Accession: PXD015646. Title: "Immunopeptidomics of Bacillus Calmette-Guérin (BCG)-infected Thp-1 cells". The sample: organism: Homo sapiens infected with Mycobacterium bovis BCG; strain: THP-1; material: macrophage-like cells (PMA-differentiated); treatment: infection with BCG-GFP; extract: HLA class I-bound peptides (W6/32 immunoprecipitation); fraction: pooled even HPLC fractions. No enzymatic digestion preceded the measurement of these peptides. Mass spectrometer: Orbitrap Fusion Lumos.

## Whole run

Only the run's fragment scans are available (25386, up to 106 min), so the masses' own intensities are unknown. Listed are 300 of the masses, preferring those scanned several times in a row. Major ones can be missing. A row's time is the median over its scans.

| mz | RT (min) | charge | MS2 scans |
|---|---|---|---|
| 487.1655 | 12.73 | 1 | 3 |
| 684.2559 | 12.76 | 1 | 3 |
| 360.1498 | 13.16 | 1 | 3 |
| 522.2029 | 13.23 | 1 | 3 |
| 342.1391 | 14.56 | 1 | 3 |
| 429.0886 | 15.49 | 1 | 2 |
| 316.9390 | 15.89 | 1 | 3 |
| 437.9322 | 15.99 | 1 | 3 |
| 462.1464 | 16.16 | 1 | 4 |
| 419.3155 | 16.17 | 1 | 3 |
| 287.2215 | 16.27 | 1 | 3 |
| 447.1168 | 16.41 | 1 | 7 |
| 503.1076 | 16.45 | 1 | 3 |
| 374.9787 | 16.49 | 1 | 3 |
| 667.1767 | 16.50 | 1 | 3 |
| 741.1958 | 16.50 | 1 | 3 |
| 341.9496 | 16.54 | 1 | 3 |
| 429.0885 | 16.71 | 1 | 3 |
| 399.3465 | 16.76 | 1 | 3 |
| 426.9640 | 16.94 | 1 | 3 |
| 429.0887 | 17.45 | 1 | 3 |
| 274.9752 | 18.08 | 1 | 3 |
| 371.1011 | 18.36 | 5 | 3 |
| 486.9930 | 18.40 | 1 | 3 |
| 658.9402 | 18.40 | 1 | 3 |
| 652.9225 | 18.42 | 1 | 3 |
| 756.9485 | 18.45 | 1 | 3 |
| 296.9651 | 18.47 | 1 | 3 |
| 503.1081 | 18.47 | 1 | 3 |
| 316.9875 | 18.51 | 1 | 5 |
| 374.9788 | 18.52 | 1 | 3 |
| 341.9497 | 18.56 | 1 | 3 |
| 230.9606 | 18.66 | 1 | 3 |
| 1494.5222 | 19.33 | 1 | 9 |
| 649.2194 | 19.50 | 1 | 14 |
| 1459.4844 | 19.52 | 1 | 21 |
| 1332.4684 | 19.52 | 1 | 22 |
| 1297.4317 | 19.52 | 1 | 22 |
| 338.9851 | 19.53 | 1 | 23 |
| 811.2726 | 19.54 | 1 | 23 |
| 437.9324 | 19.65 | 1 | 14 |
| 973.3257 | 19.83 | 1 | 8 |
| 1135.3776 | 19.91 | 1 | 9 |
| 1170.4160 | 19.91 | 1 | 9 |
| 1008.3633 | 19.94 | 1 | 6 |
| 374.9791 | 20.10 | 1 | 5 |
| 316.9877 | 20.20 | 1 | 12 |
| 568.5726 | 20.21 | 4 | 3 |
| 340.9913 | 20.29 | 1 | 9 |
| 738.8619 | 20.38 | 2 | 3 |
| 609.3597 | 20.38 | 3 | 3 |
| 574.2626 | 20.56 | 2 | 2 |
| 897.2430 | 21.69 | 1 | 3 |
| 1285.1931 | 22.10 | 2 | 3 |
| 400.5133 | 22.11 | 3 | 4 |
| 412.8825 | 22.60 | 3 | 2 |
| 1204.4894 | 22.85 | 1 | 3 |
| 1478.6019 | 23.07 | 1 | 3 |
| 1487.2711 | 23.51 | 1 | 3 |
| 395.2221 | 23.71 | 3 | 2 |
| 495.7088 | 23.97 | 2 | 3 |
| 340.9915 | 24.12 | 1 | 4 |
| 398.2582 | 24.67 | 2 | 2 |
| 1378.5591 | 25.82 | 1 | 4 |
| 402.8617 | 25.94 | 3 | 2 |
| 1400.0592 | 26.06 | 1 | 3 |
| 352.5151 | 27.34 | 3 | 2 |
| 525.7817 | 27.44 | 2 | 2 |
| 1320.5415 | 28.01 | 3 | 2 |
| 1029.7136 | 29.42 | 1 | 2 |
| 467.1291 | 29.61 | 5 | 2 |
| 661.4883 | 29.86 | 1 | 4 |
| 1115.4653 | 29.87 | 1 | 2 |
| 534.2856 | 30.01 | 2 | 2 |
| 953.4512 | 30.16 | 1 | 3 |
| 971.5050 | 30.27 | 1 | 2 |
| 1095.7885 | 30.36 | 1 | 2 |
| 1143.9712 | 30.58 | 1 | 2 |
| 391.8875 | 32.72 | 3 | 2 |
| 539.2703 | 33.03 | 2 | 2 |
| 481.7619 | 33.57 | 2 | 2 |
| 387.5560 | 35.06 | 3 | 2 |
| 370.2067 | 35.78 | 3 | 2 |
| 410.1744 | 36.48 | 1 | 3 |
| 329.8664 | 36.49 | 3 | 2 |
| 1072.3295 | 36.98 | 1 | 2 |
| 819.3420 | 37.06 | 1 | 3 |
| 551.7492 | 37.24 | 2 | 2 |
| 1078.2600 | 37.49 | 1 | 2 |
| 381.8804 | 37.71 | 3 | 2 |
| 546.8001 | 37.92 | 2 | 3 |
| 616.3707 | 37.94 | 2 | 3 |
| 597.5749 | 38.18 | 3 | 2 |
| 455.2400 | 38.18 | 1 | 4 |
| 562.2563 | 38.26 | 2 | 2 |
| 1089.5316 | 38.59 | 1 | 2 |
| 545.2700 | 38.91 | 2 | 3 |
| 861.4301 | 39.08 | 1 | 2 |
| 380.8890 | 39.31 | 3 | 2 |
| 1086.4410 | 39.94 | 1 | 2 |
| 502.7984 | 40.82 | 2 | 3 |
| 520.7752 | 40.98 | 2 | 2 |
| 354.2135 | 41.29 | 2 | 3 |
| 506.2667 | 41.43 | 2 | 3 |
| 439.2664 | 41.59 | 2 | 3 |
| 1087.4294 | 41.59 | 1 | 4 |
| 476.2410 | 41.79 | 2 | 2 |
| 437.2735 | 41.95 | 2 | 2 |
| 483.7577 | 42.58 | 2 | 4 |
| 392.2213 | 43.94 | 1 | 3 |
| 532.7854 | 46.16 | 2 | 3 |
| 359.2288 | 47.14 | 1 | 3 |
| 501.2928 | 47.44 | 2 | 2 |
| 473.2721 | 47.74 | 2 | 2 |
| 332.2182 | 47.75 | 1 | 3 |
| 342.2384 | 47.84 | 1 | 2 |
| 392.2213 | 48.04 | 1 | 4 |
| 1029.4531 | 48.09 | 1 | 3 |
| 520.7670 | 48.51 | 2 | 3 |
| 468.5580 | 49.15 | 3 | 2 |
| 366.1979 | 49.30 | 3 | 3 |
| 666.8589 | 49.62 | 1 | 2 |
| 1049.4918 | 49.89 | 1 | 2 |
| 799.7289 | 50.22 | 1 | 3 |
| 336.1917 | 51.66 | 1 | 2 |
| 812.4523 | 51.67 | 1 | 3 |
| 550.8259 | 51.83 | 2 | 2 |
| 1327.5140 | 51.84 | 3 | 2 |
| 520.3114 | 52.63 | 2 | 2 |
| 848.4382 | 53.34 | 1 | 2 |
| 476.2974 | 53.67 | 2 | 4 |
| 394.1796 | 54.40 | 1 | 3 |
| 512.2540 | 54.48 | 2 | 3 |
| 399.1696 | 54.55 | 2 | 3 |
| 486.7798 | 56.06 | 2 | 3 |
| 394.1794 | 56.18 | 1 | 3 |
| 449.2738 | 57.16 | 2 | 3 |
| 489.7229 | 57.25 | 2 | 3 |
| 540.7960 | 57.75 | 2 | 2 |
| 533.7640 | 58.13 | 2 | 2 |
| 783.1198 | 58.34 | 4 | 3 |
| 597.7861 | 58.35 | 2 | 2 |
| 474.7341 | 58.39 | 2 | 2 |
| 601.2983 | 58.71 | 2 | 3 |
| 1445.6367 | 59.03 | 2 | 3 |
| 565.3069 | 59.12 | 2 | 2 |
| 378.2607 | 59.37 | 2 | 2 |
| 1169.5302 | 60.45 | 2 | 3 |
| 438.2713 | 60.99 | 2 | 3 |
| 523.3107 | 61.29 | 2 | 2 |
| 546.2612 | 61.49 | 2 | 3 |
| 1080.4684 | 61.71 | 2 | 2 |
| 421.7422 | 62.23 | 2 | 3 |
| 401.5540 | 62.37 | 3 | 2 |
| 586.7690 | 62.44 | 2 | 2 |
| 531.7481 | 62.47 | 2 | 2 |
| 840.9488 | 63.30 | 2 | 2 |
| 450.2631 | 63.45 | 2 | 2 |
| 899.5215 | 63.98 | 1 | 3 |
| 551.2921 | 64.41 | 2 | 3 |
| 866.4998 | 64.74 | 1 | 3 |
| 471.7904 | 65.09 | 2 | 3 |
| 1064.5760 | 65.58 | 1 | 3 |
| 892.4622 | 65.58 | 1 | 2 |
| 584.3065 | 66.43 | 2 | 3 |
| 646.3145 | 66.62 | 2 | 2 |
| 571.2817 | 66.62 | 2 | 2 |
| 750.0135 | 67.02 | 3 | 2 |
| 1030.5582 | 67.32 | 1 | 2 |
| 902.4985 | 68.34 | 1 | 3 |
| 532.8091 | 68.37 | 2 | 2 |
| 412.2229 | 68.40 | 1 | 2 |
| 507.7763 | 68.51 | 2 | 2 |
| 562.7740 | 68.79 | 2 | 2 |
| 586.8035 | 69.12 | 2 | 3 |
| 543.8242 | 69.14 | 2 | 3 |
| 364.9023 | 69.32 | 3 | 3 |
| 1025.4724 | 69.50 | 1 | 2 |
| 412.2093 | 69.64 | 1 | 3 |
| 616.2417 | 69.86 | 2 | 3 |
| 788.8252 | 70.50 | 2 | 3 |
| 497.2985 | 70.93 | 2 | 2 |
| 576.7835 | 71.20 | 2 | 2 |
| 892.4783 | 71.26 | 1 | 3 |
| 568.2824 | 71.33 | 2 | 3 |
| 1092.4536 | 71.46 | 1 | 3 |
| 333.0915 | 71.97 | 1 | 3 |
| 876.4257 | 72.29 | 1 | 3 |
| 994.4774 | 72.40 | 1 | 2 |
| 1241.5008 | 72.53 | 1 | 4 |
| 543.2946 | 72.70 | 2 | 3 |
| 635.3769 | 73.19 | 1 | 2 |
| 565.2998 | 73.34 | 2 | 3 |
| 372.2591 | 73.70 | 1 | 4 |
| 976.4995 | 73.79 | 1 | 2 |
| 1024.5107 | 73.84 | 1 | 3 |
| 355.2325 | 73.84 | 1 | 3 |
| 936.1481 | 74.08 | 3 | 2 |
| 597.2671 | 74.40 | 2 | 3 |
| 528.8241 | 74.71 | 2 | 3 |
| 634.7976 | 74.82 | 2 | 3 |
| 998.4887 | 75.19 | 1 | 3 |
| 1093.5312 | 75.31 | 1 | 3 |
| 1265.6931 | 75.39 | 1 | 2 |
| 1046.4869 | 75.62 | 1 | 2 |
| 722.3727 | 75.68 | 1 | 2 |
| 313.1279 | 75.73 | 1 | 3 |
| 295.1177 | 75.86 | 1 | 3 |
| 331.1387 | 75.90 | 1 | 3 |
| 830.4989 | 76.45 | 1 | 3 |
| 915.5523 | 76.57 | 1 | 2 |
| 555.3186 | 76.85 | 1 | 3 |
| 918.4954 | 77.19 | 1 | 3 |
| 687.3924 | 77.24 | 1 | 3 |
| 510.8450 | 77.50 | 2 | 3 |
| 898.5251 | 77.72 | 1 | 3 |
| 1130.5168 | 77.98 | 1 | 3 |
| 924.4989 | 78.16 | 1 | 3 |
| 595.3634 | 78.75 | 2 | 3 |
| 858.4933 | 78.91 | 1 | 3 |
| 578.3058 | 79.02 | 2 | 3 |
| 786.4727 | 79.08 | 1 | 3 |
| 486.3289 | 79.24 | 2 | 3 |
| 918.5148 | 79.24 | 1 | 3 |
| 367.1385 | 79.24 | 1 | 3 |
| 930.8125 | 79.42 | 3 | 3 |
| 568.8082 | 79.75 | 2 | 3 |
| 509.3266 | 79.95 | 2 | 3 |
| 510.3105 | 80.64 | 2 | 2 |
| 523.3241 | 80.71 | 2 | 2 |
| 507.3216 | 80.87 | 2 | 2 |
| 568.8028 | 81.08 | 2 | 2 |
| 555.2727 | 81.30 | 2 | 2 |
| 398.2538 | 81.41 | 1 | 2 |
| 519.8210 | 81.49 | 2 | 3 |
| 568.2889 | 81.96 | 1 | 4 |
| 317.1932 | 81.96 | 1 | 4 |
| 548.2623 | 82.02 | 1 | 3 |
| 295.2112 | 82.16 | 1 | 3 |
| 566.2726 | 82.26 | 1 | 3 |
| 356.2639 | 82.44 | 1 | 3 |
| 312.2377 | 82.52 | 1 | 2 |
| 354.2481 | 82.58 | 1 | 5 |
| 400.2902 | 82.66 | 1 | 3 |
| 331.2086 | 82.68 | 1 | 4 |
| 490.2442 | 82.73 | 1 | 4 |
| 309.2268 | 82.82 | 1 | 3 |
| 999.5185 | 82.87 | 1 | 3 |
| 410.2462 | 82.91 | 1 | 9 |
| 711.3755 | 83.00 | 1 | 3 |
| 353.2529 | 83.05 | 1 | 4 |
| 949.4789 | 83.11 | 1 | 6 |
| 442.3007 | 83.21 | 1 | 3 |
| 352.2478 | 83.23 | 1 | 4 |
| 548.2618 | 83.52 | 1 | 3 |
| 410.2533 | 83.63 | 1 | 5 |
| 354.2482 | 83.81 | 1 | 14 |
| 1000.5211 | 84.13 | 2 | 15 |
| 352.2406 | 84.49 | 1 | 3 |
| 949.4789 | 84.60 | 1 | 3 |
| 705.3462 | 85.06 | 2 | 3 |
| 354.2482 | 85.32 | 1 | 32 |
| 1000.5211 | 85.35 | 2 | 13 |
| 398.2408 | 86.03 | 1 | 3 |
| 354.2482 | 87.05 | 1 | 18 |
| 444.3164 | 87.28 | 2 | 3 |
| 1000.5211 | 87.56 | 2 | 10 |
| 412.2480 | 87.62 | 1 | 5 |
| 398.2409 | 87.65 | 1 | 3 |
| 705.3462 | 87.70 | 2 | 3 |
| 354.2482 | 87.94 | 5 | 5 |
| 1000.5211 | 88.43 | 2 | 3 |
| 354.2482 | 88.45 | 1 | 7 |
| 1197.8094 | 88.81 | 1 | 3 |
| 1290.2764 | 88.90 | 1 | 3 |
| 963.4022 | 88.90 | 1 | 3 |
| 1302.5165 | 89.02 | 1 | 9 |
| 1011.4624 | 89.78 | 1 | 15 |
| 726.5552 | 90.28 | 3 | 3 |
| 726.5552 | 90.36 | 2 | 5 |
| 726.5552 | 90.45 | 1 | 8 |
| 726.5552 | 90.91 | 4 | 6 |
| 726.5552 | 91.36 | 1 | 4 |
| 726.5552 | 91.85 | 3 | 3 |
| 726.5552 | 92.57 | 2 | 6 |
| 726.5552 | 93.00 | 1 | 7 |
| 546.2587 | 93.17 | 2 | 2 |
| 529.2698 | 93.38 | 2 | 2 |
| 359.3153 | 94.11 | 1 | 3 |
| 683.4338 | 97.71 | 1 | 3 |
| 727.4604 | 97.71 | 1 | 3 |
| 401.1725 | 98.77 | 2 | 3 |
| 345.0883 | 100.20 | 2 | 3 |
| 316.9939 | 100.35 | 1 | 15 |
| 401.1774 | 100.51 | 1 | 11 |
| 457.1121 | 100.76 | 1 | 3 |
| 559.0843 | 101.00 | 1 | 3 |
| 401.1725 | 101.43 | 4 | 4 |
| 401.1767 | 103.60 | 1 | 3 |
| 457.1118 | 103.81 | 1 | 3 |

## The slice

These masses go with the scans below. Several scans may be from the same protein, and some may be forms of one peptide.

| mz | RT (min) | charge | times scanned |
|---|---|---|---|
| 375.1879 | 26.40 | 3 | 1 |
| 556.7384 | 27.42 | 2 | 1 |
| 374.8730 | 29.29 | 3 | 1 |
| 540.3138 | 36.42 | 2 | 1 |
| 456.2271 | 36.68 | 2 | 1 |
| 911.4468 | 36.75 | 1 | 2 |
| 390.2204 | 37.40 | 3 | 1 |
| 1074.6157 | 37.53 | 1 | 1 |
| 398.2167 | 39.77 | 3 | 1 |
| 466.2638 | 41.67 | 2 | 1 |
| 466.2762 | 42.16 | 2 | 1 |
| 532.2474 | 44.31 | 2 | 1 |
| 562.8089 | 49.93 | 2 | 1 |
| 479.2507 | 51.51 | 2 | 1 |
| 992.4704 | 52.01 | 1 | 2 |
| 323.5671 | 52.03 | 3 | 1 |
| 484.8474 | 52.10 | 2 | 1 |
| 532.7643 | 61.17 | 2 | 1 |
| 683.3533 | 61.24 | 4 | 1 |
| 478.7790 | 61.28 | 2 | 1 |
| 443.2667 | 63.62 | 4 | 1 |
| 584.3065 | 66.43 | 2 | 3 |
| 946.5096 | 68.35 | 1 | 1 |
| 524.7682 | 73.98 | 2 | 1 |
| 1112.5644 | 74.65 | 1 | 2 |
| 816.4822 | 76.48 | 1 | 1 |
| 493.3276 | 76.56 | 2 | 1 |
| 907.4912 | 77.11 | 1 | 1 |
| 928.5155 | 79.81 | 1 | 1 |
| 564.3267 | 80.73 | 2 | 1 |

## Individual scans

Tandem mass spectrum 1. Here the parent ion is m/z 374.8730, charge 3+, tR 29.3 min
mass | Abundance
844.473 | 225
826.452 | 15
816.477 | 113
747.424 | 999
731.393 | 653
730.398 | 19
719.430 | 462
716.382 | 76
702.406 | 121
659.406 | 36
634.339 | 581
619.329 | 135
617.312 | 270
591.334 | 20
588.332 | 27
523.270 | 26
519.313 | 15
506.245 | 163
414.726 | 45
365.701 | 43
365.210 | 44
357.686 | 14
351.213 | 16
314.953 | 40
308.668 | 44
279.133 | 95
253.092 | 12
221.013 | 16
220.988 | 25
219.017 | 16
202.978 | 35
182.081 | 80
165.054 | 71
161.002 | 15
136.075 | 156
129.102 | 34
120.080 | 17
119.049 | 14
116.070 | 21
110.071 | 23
Suggested sequence: KPRHDLPPY, probability 0.99
Peak assignments:
immonium H	110.07
immonium Y	136.08
y1+	182.08
int HD	253.09
y2+	279.13
b5-H2O++	308.67
b6-H2O++	365.21
b6-NH3++	365.70
int PRHD	506.25
b4+	519.31
b5-NH3+	617.31
int PRHDL	619.33
b5+	634.34
int PRHDLP	716.38
a6+	719.43
b6-NH3+	730.40
b6+	747.42
a7+	816.48
b7+	844.47

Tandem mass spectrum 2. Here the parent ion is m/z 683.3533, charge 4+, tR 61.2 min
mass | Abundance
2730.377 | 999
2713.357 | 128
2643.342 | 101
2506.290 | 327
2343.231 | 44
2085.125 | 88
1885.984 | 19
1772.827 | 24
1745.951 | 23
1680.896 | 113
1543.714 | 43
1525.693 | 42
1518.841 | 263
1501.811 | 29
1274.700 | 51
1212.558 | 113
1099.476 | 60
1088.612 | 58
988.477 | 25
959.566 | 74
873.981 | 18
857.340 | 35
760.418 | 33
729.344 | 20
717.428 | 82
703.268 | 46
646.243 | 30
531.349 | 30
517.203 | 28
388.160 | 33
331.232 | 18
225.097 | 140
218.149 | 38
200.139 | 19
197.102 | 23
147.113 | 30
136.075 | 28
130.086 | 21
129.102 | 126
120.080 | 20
Suggested sequence: SHYEEGPGKNLPFSVENKWSLLAK, probability 0.99
Peak assignments:
immonium F	120.08
y1-H2O+	129.10
y1-NH3+	130.09
immonium Y	136.08
y1+	147.11
a2+	197.10
y2-H2O+	200.14
y2+	218.15
b2+	225.10
y3+	331.23
b3+	388.16
b4+	517.20
y5+	531.35
b5+	646.24
b6+	703.27
y6+	717.43
b8+	857.34
y8+	959.57
y9+	1088.61
b10+	1099.48
b11+	1212.56
y11+	1274.70
y13-NH3+	1501.81
b14-H2O+	1525.69
b14+	1543.71
y15+	1745.95
y19+	2085.13
y21+	2343.23
y22+	2506.29
y23+	2643.34
precursor+	2730.38

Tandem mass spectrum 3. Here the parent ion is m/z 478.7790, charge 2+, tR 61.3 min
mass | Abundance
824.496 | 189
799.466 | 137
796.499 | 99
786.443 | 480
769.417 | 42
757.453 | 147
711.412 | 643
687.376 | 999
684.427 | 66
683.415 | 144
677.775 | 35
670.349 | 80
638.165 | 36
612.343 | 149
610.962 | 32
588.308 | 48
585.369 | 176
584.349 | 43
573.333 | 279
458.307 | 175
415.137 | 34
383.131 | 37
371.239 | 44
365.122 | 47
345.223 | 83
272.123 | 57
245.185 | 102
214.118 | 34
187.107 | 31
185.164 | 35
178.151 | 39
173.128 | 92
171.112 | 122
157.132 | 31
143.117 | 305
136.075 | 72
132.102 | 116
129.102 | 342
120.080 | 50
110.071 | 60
Suggested sequence: GLVNDLARV, probability 0.99
Peak assignments:
a2+	143.12
b2+	171.11
int VN	214.12
y3+	345.22
y4+	458.31
y5+	573.33
y6-NH3+	670.35
y6+	687.38
y7-NH3+	769.42
y7+	786.44

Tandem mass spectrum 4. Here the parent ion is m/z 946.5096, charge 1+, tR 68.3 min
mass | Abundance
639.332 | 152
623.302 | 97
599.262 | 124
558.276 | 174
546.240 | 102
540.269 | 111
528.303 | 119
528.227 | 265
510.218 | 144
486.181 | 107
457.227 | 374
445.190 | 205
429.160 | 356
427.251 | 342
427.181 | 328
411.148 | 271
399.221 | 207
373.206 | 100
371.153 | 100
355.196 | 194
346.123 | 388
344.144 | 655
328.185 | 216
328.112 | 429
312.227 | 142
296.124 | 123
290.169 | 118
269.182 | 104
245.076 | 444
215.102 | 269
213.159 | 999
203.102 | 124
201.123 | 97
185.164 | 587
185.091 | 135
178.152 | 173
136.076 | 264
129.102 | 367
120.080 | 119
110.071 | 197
Suggested sequence: VIDVETTGL, probability 0.98
Peak assignments:
a2+	185.16
b2+	213.16
y3+	290.17
b3+	328.19
int DVE	344.14
y4-H2O+	373.21
b4+	427.25
int DVET	445.19
int IDVE	457.23
b6-H2O+	639.33

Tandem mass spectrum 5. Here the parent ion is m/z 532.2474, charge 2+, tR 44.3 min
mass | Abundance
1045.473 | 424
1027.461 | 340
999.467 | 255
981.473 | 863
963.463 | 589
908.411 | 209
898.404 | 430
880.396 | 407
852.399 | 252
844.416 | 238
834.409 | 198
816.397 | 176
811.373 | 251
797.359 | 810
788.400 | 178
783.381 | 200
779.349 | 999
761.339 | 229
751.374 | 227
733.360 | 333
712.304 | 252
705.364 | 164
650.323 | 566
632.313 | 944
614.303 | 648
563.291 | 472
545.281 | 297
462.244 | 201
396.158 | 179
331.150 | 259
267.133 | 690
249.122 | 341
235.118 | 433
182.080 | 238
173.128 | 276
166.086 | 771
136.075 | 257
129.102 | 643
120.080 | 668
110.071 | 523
Suggested sequence: HPNLTSM(ox)TF, probability 0.99
Peak assignments:
immonium H	110.07
immonium F	120.08
y1+	166.09
b2+	235.12
y2-H2O+	249.12
y2+	267.13
b3-H2O+	331.15
y3-H2O+	396.16
b4+	462.24
b5-H2O+	545.28
b5+	563.29
b6-H2O+	632.31
b6+	650.32
b7-CH4SO+	733.36
b7-H2O+	779.35
b7+	797.36
b8-CH4SO+	834.41
b8-H2O+	880.40
b8+	898.40
y8-H2O+	908.41

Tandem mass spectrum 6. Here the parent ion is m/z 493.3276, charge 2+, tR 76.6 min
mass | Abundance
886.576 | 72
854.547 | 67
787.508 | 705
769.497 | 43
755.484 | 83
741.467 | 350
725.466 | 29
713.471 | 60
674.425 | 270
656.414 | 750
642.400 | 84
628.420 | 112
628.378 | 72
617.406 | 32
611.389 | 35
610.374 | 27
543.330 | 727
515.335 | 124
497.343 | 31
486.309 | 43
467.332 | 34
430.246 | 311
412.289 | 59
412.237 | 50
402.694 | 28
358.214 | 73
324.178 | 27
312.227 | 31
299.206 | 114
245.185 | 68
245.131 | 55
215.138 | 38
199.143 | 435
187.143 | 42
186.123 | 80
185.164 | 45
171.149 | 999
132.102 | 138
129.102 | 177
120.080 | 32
Suggested sequence: VVIGKMLIL, probability 0.99
Peak assignments:
y1+	132.10
a2+	171.15
int GK	186.12
b2+	199.14
int ML	245.13
y2+	245.19
int IGK	299.21
b3+	312.23
int MLI	358.21
int IGKM	430.25
int KMLI	486.31
b5+	497.34
b6-H2O+	610.37
y5+	617.41
b6+	628.38
y6+	674.43
a7+	713.47
b7+	741.47
y7+	787.51
b8+	854.55
y8+	886.58

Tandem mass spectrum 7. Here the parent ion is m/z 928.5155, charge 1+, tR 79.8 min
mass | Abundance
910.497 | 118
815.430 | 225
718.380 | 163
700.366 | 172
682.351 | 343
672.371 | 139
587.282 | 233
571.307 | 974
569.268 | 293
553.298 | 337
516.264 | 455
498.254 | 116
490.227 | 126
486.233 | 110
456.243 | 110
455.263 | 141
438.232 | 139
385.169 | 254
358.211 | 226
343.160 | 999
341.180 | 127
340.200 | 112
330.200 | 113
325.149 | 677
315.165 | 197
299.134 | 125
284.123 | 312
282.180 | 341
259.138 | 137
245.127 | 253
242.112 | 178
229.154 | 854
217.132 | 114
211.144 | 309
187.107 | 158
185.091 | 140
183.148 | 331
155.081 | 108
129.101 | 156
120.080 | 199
Suggested sequence: IPFPSGTPL, probability 0.99
Peak assignments:
immonium F	120.08
a2+	183.15
int PS	185.09
b2+	211.14
int PF-CO	217.13
y2+	229.15
int PSG	242.11
int PF	245.13
y3+	330.20
int PSGT	343.16
b3+	358.21
b4+	455.26
y5-H2O+	456.24
int PFPSG	486.23
y6-H2O+	553.30
y6+	571.31
int PFPSGT	587.28
a7+	672.37
b7-H2O+	682.35
b7+	700.37
y7+	718.38
y8+	815.43
precursor-H2O+	910.50

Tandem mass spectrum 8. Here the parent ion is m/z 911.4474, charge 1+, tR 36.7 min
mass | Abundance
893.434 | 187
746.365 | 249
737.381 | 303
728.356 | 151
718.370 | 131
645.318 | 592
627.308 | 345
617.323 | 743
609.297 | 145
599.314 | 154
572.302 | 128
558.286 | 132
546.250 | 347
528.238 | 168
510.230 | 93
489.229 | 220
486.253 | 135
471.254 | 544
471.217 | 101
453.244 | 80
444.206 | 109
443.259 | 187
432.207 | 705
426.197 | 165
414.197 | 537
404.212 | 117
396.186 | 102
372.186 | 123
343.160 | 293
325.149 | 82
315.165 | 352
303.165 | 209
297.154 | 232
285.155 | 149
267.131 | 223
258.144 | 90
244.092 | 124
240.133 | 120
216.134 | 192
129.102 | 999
Suggested sequence: SSKEGGVTF, probability 0.99
Peak assignments:
int SK	216.13
int KE-H2O	240.13
int EGG	244.09
int KE	258.14
y2+	267.13
int KEG-H2O	297.15
b3+	303.17
int KEG	315.17
int EGGV	343.16
int KEGG	372.19
a4+	404.21
b4-H2O+	414.20
b4+	432.21
b5-H2O+	471.22
b5+	489.23
b6-H2O+	528.24
b6+	546.25
a7+	617.32
b7-H2O+	627.31
b7+	645.32
a8+	718.37
b8-H2O+	728.36
y7+	737.38
b8+	746.37
precursor-H2O+	893.43

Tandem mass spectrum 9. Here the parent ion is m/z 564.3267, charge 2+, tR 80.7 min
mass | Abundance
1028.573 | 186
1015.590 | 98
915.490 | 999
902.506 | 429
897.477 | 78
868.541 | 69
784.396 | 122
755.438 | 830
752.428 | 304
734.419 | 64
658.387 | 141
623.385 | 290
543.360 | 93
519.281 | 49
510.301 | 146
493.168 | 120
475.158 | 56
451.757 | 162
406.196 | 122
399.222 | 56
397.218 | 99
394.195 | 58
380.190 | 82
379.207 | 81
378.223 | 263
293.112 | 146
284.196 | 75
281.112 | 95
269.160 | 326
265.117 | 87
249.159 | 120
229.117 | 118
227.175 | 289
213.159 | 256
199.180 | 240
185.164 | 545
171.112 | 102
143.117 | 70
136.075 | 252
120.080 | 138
Suggested sequence: VLYELLQHI, probability 0.99
Peak assignments:
immonium Y	136.08
a2+	185.16
int LL-CO	199.18
b2+	213.16
int LL	227.18
int YE-CO	265.12
y2+	269.16
int YE	293.11
y3-H2O+	379.21
y3-NH3+	380.19
y3+	397.22
int LYE	406.20
y4+	510.30
int LYEL	519.28
y5+	623.39
y6-H2O+	734.42
y6+	752.43
y7-H2O+	897.48
y7+	915.49
y8+	1028.57

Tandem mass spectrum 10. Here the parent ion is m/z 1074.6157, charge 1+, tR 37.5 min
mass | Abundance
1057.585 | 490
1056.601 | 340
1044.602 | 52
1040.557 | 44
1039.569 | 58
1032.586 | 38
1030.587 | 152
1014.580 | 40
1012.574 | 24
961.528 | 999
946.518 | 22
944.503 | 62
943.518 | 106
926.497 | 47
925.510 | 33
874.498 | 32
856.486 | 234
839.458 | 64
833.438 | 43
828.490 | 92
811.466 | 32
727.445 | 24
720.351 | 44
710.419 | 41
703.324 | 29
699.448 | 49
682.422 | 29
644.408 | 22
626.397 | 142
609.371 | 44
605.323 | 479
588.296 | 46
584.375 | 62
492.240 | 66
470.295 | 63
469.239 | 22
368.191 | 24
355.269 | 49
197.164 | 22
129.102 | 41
Suggested sequence: KLIDRTESL, probability 0.99
Peak assignments:
b3+	355.27
b4+	470.30
y5-NH3+	588.30
y5+	605.32
b5-NH3+	609.37
b5+	626.40
a6+	699.45
y6-NH3+	703.32
b6-NH3+	710.42
y6+	720.35
b6+	727.45
a7+	828.49
y7+	833.44
b7-NH3+	839.46
b7+	856.49
b8-H2O+	925.51
b8-NH3+	926.50
b8+	943.52
y8+	946.52
precursor-H2O+	1056.60
precursor-NH3+	1057.59

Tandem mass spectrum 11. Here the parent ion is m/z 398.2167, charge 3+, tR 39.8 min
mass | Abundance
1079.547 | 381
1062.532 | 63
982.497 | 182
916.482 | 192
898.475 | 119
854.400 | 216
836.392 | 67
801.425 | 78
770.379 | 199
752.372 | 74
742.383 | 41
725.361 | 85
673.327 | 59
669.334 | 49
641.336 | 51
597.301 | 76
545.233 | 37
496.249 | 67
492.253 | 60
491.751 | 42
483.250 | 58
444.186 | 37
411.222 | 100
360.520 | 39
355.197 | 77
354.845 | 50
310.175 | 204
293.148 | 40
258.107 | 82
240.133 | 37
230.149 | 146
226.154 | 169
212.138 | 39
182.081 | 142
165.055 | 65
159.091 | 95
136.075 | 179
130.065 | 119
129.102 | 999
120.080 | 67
Suggested sequence: LPKEQWTKY, probability 0.99
Peak assignments:
immonium Y	136.08
immonium W	159.09
y1+	182.08
y2-NH3+	293.15
y2+	310.18
int PKE	355.20
y8+++	360.52
y3+	411.22
int EQW	444.19
y7++	491.75
int EQWT	545.23
y4+	597.30
int PKEQW	669.33
y5+	725.36
int PKEQWT	770.38
y6-H2O+	836.39
y6+	854.40
y7+	982.50
y8+	1079.55

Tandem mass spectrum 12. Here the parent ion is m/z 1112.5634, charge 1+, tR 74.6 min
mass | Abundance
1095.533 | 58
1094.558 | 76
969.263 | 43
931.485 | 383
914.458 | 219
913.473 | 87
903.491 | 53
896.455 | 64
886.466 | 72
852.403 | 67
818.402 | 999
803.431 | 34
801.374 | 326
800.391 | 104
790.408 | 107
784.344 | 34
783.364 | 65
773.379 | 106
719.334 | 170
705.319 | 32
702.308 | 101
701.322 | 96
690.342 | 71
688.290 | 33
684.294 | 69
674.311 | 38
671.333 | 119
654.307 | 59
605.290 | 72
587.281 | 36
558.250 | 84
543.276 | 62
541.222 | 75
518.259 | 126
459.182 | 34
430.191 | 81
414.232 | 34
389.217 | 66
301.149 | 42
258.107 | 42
Suggested sequence: FLQESNVLY, probability 0.99
Peak assignments:
int QE	258.11
int SNV	301.15
b3+	389.22
int SNVL	414.23
int ESNV	430.19
int QESN	459.18
b4+	518.26
b5-H2O+	587.28
b5+	605.29
b6-H2O+	701.32
b6-NH3+	702.31
b6+	719.33
a7+	790.41
b7-H2O+	800.39
b7-NH3+	801.37
b7+	818.40
y7+	852.40
a8+	903.49
b8-H2O+	913.47
b8-NH3+	914.46
b8+	931.49
precursor-NH3+	1095.53

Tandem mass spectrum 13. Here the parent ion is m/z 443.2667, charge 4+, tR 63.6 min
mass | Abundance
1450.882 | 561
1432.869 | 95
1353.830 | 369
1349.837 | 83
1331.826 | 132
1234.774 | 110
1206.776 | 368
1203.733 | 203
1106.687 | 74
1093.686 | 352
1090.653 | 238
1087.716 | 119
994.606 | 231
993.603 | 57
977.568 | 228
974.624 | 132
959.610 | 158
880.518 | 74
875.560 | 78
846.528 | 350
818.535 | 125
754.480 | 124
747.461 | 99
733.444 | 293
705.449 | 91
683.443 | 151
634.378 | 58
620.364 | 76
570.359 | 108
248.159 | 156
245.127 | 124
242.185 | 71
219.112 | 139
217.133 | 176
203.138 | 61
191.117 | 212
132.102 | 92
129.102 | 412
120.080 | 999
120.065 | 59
Suggested sequence: FATPFLVVRHQLLKT, probability 0.99
Peak assignments:
y1+	120.07
immonium F	120.08
a2+	191.12
int PF-CO	217.13
b2+	219.11
int LK	242.19
int PF	245.13
y2+	248.16
y8+	994.61
y9+	1093.69
y10+	1206.78
y11+	1353.83
y12-H2O+	1432.87
y12+	1450.88

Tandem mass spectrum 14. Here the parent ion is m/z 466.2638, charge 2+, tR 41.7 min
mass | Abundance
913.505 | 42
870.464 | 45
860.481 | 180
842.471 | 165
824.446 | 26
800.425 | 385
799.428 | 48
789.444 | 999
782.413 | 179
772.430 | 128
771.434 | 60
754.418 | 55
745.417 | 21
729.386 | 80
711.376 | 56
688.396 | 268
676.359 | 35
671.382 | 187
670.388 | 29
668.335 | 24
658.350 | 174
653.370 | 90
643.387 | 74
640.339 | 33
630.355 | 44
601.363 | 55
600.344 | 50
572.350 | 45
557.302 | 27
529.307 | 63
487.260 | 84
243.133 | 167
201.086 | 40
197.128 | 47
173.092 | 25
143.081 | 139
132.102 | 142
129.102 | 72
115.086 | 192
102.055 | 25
Suggested sequence: AATSRIAEL, probability 0.99
Peak assignments:
immonium E	102.06
a2+	115.09
y1+	132.10
b2+	143.08
int AT	173.09
int AE	201.09
y2-H2O+	243.13
b5+	487.26
a6+	572.35
b6+	600.34
y5+	601.36
a7+	643.39
b7-H2O+	653.37
y6-H2O+	670.39
b7+	671.38
y6+	688.40
y7-H2O+	771.43
a8+	772.43
b8-H2O+	782.41
y7+	789.44
b8+	800.43
y8-H2O+	842.47
y8+	860.48

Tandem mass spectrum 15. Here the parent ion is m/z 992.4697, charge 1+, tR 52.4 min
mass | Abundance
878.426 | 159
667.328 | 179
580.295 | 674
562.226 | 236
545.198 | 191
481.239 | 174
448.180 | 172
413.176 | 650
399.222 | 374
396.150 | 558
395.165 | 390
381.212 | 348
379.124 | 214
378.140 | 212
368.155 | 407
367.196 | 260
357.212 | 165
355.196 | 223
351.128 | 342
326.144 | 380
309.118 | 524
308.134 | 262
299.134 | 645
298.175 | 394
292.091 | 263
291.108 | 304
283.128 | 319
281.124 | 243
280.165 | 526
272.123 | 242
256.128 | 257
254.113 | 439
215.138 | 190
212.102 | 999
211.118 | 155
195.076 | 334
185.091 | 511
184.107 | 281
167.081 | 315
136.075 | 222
Suggested sequence: NPNSPSITY, probability 0.99
Peak assignments:
immonium Y	136.08
a2+	184.11
b2+	212.10
int SPS-H2O	254.11
int SPS	272.12
int PSI-H2O	280.17
int PNS-H2O	281.12
y2+	283.13
int PSI	298.18
int PNS	299.13
b3+	326.14
b4-H2O+	395.17
b4-NH3+	396.15
int PSIT	399.22
b4+	413.18
y5+	580.30
y6+	667.33
y8+	878.43

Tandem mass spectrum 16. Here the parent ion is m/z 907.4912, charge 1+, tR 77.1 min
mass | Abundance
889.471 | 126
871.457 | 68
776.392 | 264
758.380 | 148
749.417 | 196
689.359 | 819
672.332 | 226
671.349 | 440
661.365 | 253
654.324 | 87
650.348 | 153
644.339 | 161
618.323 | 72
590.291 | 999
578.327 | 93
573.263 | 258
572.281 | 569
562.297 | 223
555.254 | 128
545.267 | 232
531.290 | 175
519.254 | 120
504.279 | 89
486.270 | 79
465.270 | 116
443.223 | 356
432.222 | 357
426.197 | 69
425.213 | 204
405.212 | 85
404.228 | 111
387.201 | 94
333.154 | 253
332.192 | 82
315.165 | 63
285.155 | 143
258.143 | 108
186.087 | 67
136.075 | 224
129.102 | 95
Suggested sequence: SAVGQFVSL, probability 0.99
Peak assignments:
int GQ	186.09
b3+	258.14
int VGQ	285.16
b4+	315.17
int GQF	333.15
b5-H2O+	425.21
b5-NH3+	426.20
int VGQF	432.22
b5+	443.22
y4+	465.27
a6+	562.30
b6-H2O+	572.28
b6-NH3+	573.26
b6+	590.29
y6+	650.35
a7+	661.37
b7-H2O+	671.35
b7-NH3+	672.33
b7+	689.36
y7+	749.42
b8-H2O+	758.38
b8+	776.39
precursor-H2O+	889.47

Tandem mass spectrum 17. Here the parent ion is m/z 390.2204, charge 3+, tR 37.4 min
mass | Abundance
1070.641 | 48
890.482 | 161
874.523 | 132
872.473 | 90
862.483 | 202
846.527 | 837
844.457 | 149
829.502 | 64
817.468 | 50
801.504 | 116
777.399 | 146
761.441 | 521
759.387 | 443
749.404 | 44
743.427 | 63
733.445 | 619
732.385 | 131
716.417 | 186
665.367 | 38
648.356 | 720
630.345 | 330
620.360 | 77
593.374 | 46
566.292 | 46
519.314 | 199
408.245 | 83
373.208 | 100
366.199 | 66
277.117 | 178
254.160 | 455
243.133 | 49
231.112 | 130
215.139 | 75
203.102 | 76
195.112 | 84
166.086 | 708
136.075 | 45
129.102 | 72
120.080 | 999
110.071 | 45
Suggested sequence: RPHKEILEF, probability 0.99
Peak assignments:
immonium H	110.07
immonium F	120.08
y1+	166.09
int EI-CO	215.14
int EI	243.13
b2+	254.16
y2-H2O+	277.12
b3-H2O+	373.21
b4+	519.31
a5+	620.36
b5-H2O+	630.35
b5+	648.36
a6+	733.45
b6-H2O+	743.43
b6+	761.44
a7+	846.53
b7+	874.52

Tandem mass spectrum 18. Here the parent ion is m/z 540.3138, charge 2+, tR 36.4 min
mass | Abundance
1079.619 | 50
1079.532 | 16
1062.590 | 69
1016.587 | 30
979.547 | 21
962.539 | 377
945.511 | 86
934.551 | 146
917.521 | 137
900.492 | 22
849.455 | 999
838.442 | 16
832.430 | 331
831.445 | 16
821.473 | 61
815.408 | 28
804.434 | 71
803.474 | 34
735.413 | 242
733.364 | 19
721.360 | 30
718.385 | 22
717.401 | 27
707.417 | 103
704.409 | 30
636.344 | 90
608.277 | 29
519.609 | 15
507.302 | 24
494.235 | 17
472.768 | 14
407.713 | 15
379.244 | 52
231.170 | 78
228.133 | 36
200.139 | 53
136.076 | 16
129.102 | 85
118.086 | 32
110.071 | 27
Suggested sequence: KLHQEVNLV, probability 0.99
Peak assignments:
immonium H	110.07
y1+	118.09
int NL-CO	200.14
int NL	228.13
y2+	231.17
b3+	379.24
b8-H2O++	472.77
int HQEV	494.24
b4+	507.30
b5+	636.34
a6+	707.42
b6-H2O+	717.40
b6-NH3+	718.39
b6+	735.41
b7-H2O+	831.45
b7-NH3+	832.43
y7+	838.44
b7+	849.46
b8-NH3+	945.51
b8+	962.54
precursor+	1079.62

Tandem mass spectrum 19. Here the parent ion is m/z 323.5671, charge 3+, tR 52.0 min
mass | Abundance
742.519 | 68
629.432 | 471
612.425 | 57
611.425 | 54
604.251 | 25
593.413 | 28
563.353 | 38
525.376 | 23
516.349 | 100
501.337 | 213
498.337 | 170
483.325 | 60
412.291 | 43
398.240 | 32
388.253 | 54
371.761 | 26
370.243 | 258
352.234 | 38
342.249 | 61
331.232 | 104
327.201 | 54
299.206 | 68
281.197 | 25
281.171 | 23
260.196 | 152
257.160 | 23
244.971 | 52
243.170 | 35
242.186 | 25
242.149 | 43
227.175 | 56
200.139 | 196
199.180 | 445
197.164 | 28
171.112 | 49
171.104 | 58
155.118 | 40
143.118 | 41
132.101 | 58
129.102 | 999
Suggested sequence: ILIKGLAKL, probability 0.99
Peak assignments:
y1+	132.10
a2+	199.18
b2+	227.18
int GLA	242.15
y2-H2O+	242.19
y2-NH3+	243.17
y2+	260.20
int IKG	299.21
y3+	331.23
int KGLA	370.24
y7++	371.76
int LIKG	412.29
y5+	501.34
b5+	525.38
y6+	629.43
y7+	742.52

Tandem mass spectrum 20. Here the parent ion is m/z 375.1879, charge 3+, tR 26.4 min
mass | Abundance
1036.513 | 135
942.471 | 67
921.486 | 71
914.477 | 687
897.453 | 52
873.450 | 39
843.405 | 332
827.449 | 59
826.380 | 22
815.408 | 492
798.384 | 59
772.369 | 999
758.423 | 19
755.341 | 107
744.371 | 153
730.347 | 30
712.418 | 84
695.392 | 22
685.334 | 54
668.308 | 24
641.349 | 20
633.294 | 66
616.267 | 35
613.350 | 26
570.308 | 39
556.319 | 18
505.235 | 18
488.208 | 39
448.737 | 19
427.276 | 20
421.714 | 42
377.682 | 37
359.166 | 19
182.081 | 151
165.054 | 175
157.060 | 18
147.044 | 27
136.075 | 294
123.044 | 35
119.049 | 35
Suggested sequence: SDREQRAVY, probability 0.99
Peak assignments:
immonium Y	136.08
y1+	182.08
b3+	359.17
b6-H2O++	377.68
b4+	488.21
int REQR	570.31
b5+	616.27
a6+	744.37
b6-NH3+	755.34
b6+	772.37
a7+	815.41
b7-NH3+	826.38
b7+	843.41
a8+	914.48
y7+	921.49
b8+	942.47
y8+	1036.51

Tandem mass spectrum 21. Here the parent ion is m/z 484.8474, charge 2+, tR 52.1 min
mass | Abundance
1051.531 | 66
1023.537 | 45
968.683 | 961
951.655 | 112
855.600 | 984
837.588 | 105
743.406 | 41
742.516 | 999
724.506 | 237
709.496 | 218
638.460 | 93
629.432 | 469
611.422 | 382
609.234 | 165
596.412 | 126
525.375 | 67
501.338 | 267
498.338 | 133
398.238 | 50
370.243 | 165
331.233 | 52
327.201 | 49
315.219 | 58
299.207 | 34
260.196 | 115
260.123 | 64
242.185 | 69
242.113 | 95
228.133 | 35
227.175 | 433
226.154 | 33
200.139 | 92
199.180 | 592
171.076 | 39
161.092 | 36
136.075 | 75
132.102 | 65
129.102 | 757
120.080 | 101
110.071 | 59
Same neutral mass as scan 19, at another charge and at about the same time. Shared peaks include that scan's b2+, b5+, y1+, y2+, y3+, y5+, y6+ and y7+.
Suggested sequence: ILIKGLAKL, probability 0.99
Peak assignments:
y1+	132.10
a2+	199.18
int AK	200.14
b2+	227.18
y2-H2O+	242.19
y2+	260.20
int IKG	299.21
y6++	315.22
y3+	331.23
int KGLA	370.24
y5+	501.34
b5+	525.38
y6+	629.43
b6+	638.46
b7+	709.50
y7+	742.52
b8+	837.59
y8+	855.60
precursor+	968.68

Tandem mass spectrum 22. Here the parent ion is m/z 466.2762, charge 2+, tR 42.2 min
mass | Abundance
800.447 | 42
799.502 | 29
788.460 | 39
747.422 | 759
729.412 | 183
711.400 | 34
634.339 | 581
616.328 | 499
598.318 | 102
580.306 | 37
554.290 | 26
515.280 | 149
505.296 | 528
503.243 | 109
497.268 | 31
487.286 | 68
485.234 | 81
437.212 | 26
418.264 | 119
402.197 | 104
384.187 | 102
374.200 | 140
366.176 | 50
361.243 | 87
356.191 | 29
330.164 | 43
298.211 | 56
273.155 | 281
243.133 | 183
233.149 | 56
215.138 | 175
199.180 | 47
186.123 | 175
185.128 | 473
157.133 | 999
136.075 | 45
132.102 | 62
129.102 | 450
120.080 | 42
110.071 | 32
Suggested sequence: AIIESGKTL, probability 0.99
Peak assignments:
y1+	132.10
a2+	157.13
b2+	185.13
int GK	186.12
y2-H2O+	215.14
y2+	233.15
int IE	243.13
int SGK	273.16
b3+	298.21
int IES	330.16
y3+	361.24
int SGKT	374.20
int ESGK	402.20
y4+	418.26
y5-H2O+	487.29
y5+	505.30
y6-H2O+	616.33
y6+	634.34
y7-H2O+	729.41
y7+	747.42
b8+	800.45

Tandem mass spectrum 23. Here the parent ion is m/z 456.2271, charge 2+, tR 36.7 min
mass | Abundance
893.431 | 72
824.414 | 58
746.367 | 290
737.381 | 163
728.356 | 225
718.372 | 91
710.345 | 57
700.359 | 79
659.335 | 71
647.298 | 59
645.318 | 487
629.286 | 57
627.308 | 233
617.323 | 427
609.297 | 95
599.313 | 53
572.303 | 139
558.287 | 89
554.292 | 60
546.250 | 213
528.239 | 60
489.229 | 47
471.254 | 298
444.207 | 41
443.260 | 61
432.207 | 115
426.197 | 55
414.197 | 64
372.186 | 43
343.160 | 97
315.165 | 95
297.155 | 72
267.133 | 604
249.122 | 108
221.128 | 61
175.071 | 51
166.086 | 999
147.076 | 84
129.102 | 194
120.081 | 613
The same neutral mass as scan 8, at another charge and at about the same time. Recurring here: that scan's b4+, b5+, b6+, b7+, b8+, y2+ and y7+.
Suggested sequence: SSKEGGVTF, probability 0.99
Peak assignments:
immonium F	120.08
a2+	147.08
y1+	166.09
b2+	175.07
y2-H2O+	249.12
y2+	267.13
int KEG-H2O	297.16
int KEG	315.17
int EGGV	343.16
int KEGG	372.19
b4-H2O+	414.20
b4+	432.21
b5+	489.23
b6-H2O+	528.24
b6+	546.25
a7+	617.32
b7-H2O+	627.31
b7+	645.32
a8+	718.37
b8-H2O+	728.36
y7+	737.38
b8+	746.37
y8+	824.41

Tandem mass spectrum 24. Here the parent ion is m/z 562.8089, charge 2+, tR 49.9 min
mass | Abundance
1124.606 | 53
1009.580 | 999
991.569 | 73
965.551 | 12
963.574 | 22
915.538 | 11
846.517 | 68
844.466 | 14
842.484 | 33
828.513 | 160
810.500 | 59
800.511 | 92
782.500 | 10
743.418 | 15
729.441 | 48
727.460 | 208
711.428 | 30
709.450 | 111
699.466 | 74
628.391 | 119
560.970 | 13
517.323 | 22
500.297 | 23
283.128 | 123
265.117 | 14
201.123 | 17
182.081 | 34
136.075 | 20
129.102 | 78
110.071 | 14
Suggested sequence: DPRVFKVTY, probability 0.99
Peak assignments:
immonium Y	136.08
y1+	182.08
int VT	201.12
y2-H2O+	265.12
y2+	283.13
int PRVF	500.30
int PRVFK	628.39
int PRVFKV	727.46
b6+	743.42
b7+	842.48
y8-H2O+	991.57
y8+	1009.58
precursor+	1124.61

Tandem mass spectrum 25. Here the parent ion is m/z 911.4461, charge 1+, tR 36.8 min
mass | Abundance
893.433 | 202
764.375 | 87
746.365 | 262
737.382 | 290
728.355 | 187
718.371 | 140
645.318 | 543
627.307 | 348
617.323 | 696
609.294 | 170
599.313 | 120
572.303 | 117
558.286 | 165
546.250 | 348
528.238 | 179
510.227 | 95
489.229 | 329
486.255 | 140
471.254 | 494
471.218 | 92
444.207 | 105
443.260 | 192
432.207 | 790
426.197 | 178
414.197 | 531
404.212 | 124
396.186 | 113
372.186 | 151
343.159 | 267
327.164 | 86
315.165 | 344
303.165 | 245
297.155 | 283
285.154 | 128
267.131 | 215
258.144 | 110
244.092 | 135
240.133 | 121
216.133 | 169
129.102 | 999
The same neutral mass as scan 23, in a different charge state and at about the same time. Recurring here: scan 23's b4+, b5+, b6+, b7+, b8+, y2+ and y7+.
Suggested sequence: SSKEGGVTF, probability 0.99
Peak assignments:
int SK	216.13
int KE-H2O	240.13
int EGG	244.09
int KE	258.14
y2+	267.13
int KEG-H2O	297.16
b3+	303.17
int KEG	315.17
int EGGV	343.16
int KEGG	372.19
a4+	404.21
b4-H2O+	414.20
b4+	432.21
b5-H2O+	471.22
b5+	489.23
b6-H2O+	528.24
b6+	546.25
a7+	617.32
b7-H2O+	627.31
b7+	645.32
a8+	718.37
b8-H2O+	728.36
y7+	737.38
b8+	746.37
precursor-H2O+	893.43

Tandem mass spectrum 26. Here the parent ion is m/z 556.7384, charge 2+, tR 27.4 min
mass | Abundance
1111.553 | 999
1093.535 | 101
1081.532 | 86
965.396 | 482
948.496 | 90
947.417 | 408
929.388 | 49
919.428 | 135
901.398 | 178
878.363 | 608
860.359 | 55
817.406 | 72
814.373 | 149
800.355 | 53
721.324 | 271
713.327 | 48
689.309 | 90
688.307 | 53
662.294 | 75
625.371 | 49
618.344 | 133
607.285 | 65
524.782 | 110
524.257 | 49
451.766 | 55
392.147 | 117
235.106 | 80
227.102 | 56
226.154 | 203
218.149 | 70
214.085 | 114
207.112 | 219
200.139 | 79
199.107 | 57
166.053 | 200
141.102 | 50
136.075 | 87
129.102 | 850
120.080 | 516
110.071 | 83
Suggested sequence: FSSERNPEM(ox), probability 0.99
Peak assignments:
immonium F	120.08
y1+	166.05
int PE-CO	199.11
a2+	207.11
int PE	227.10
b2+	235.11
y3+	392.15
b5+	607.29
y5+	662.29
b6+	721.32
y7-H2O+	860.36
y7+	878.36
y8-CH4SO+	901.40
a8+	919.43
b8+	947.42
y8+	965.40

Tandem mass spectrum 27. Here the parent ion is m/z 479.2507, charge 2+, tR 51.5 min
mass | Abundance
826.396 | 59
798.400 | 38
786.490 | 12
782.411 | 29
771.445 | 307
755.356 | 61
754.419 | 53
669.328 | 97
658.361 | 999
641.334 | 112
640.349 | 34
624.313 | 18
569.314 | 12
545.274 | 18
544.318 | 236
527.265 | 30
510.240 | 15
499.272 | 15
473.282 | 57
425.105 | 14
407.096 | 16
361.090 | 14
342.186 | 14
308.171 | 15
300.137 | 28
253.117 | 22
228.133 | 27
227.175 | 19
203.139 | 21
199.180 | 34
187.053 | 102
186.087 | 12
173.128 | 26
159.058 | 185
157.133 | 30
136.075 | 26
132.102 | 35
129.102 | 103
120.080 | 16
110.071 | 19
Suggested sequence: unknown

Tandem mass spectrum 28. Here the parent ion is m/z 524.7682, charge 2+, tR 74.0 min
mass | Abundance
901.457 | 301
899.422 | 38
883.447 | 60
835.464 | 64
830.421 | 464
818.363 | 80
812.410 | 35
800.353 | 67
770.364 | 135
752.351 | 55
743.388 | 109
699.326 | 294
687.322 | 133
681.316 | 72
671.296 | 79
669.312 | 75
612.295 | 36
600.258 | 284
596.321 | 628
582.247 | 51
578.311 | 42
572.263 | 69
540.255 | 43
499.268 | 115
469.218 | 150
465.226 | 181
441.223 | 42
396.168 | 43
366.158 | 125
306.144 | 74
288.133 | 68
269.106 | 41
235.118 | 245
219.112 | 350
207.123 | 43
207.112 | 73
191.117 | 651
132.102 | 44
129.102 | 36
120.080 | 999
Suggested sequence: FASFPHMVL, probability 0.99
Peak assignments:
immonium F	120.08
y1+	132.10
a2+	191.12
int PH-CO	207.12
b2+	219.11
int PH	235.12
int HM	269.11
b3-H2O+	288.13
b3+	306.14
int PHM	366.16
int PHMV	465.23
int SFPH	469.22
y4+	499.27
y5+	596.32
b6-H2O+	669.31
b6+	687.32
y6+	743.39
b7-H2O+	800.35
y7-H2O+	812.41
b7+	818.36
y7+	830.42
y8-H2O+	883.45
b8-H2O+	899.42
y8+	901.46

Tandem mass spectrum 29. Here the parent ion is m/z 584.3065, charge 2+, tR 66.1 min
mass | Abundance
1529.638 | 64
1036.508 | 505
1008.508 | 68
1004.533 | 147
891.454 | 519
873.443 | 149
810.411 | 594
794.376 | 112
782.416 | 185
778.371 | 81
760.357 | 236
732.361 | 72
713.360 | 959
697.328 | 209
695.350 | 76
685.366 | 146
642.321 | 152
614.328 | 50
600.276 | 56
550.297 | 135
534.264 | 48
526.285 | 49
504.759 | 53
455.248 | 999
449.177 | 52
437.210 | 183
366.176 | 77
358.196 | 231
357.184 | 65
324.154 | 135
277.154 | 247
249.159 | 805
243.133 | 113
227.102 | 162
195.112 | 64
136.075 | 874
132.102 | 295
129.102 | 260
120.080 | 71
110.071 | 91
Suggested sequence: YLLDHAPPEI, probability 0.99
Peak assignments:
immonium H	110.07
y1+	132.10
immonium Y	136.08
int PP	195.11
int PE	227.10
y2-H2O+	243.13
a2+	249.16
b2+	277.15
int PPE	324.15
b6++	357.18
y3+	358.20
int LDH	366.18
int LDHA	437.21
y4+	455.25
y5+	526.29
a5+	614.33
b5+	642.32
a6+	685.37
b6-H2O+	695.35
b6+	713.36
y7-H2O+	760.36
y7+	778.37
a7+	782.42
b7+	810.41
y8-H2O+	873.44
y8+	891.45
y9+	1004.53
a9+	1008.51
b9+	1036.51

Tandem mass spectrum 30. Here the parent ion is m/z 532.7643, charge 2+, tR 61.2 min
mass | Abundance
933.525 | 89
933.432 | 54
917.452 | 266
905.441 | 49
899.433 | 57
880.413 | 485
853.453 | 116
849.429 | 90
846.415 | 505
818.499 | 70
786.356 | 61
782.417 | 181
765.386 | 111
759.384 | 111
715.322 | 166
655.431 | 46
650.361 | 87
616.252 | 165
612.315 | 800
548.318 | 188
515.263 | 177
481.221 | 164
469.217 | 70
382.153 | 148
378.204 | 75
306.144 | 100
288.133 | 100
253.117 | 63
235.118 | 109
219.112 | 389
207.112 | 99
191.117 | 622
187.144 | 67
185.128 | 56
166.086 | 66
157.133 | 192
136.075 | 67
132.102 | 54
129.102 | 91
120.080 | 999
Compared with scan 28, this peptide measures about 15.99 Da heavier. The peaks in common include that scan's b2+, b3+ and y1+. Shifted by that mass: scan 28's y4+ to 515.26, y5+ to 612.32, y6+ to 759.38, y7+ to 846.42, y8+ to 917.45.
Suggested sequence: FASFPHM(ox)VL, probability 0.99
Peak assignments:
immonium F	120.08
y1+	132.10
a2+	191.12
b2+	219.11
int PH	235.12
b3-H2O+	288.13
b3+	306.14
y3+	378.20
int PHM(ox)	382.15
int SFPH	469.22
int PHM(ox)V	481.22
y4+	515.26
y5-CH4SO+	548.32
y5+	612.32
y6+	759.38
y7-CH4SO+	782.42
y7+	846.42
y8-CH4SO+	853.45
y8-H2O+	899.43
y8+	917.45
b8+	933.43

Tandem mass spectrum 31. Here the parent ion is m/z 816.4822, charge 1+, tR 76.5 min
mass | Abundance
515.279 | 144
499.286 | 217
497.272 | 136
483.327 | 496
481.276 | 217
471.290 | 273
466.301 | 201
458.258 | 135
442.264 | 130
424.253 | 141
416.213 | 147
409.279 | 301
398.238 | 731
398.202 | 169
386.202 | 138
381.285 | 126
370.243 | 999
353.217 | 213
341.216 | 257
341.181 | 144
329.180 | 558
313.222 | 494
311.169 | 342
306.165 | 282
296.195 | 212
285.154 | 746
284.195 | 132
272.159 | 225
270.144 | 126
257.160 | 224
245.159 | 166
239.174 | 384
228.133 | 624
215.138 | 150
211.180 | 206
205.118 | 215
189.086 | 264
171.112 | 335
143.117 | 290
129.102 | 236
Suggested sequence: GIIGGLTSV, probability 0.65; alternatively GGLGILTSV, probability 0.20
Peak assignments, assuming the first:
a2+	143.12
b2+	171.11
y2+	205.12
int IGG	228.13
int GLT	272.16
b3+	284.20
y3+	306.17
a4+	313.22
int GGLT	329.18
b4+	341.22
a5+	370.24
b5+	398.24
y5-H2O+	458.26
y6-H2O+	515.28

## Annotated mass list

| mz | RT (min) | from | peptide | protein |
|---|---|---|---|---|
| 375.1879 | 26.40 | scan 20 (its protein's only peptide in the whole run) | SDREQRAVY | DNAJC9 (rests on one peptide) |
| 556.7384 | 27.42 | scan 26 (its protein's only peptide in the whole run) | FSSERNPEM(ox) | BCOR (rests on one peptide) |
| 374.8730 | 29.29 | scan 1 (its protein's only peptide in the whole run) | KPRHDLPPY | CCAR2 (rests on one peptide) |
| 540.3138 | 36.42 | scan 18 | KLHQEVNLV | CD4 |
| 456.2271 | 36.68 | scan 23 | SSKEGGVTF | STAT3 |
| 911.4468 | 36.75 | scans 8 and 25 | SSKEGGVTF | STAT3 |
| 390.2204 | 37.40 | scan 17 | RPHKEILEF | DOCK8 |
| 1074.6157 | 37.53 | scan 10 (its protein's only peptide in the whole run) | KLIDRTESL | LSP1 (rests on one peptide) |
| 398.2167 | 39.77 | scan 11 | LPKEQWTKY | UQCRB |
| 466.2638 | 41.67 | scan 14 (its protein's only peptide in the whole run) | AATSRIAEL | CEP55 (rests on one peptide) |
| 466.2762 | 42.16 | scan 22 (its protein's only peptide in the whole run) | AIIESGKTL | LANCL2 (rests on one peptide) |
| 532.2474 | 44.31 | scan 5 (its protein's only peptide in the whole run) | HPNLTSM(ox)TF | LNPEP (rests on one peptide) |
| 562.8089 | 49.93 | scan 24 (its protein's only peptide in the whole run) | DPRVFKVTY | VPS13A (rests on one peptide) |
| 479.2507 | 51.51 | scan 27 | unlabelled | - |
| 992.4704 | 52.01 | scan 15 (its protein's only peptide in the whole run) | NPNSPSITY | ERH (rests on one peptide) |
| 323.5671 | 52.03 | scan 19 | ILIKGLAKL | EXOC4 |
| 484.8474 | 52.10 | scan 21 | ILIKGLAKL | EXOC4 |
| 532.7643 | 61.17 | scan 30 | FASFPHM(ox)VL | MED23 |
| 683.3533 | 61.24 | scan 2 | SHYEEGPGKNLPFSVENKWSLLAK | COX7C |
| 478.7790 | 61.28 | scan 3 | GLVNDLARV | HUWE1 |
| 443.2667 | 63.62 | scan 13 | FATPFLVVRHQLLKT | COX7C |
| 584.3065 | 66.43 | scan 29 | YLLDHAPPEI | DGKZ |
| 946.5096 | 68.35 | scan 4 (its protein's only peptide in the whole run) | VIDVETTGL | Exonuclease domain-containing protein (A0A329M2F6) (rests on one peptide) |
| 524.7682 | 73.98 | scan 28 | FASFPHMVL | MED23 |
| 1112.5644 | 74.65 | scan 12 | FLQESNVLY | STAT3 |
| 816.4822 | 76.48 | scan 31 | GIIGGLTSV (uncertain) | VPS13D, if the peptide is right |
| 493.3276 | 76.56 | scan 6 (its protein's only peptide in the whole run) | VVIGKMLIL | DHX34 (rests on one peptide) |
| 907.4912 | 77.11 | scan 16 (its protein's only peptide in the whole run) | SAVGQFVSL | BRF1 (rests on one peptide) |
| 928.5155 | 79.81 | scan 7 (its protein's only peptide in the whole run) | IPFPSGTPL | AIMP1 (rests on one peptide) |
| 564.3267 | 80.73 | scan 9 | VLYELLQHI | ETV6 |

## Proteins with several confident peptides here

- Scans 2 and 13: 2 peptides of Cytochrome c oxidase subunit 7C, mitochondrial (COX7C, P15954, Homo sapiens). These scans cover residues 17-40 and 49-63 of its 63 residues.
- Scans 8, 12, 23 and 25: 2 peptides of Signal transducer and activator of transcription 3 (STAT3, P40763, Homo sapiens). These scans cover residues 71-79 and 613-621 of its 770 residues.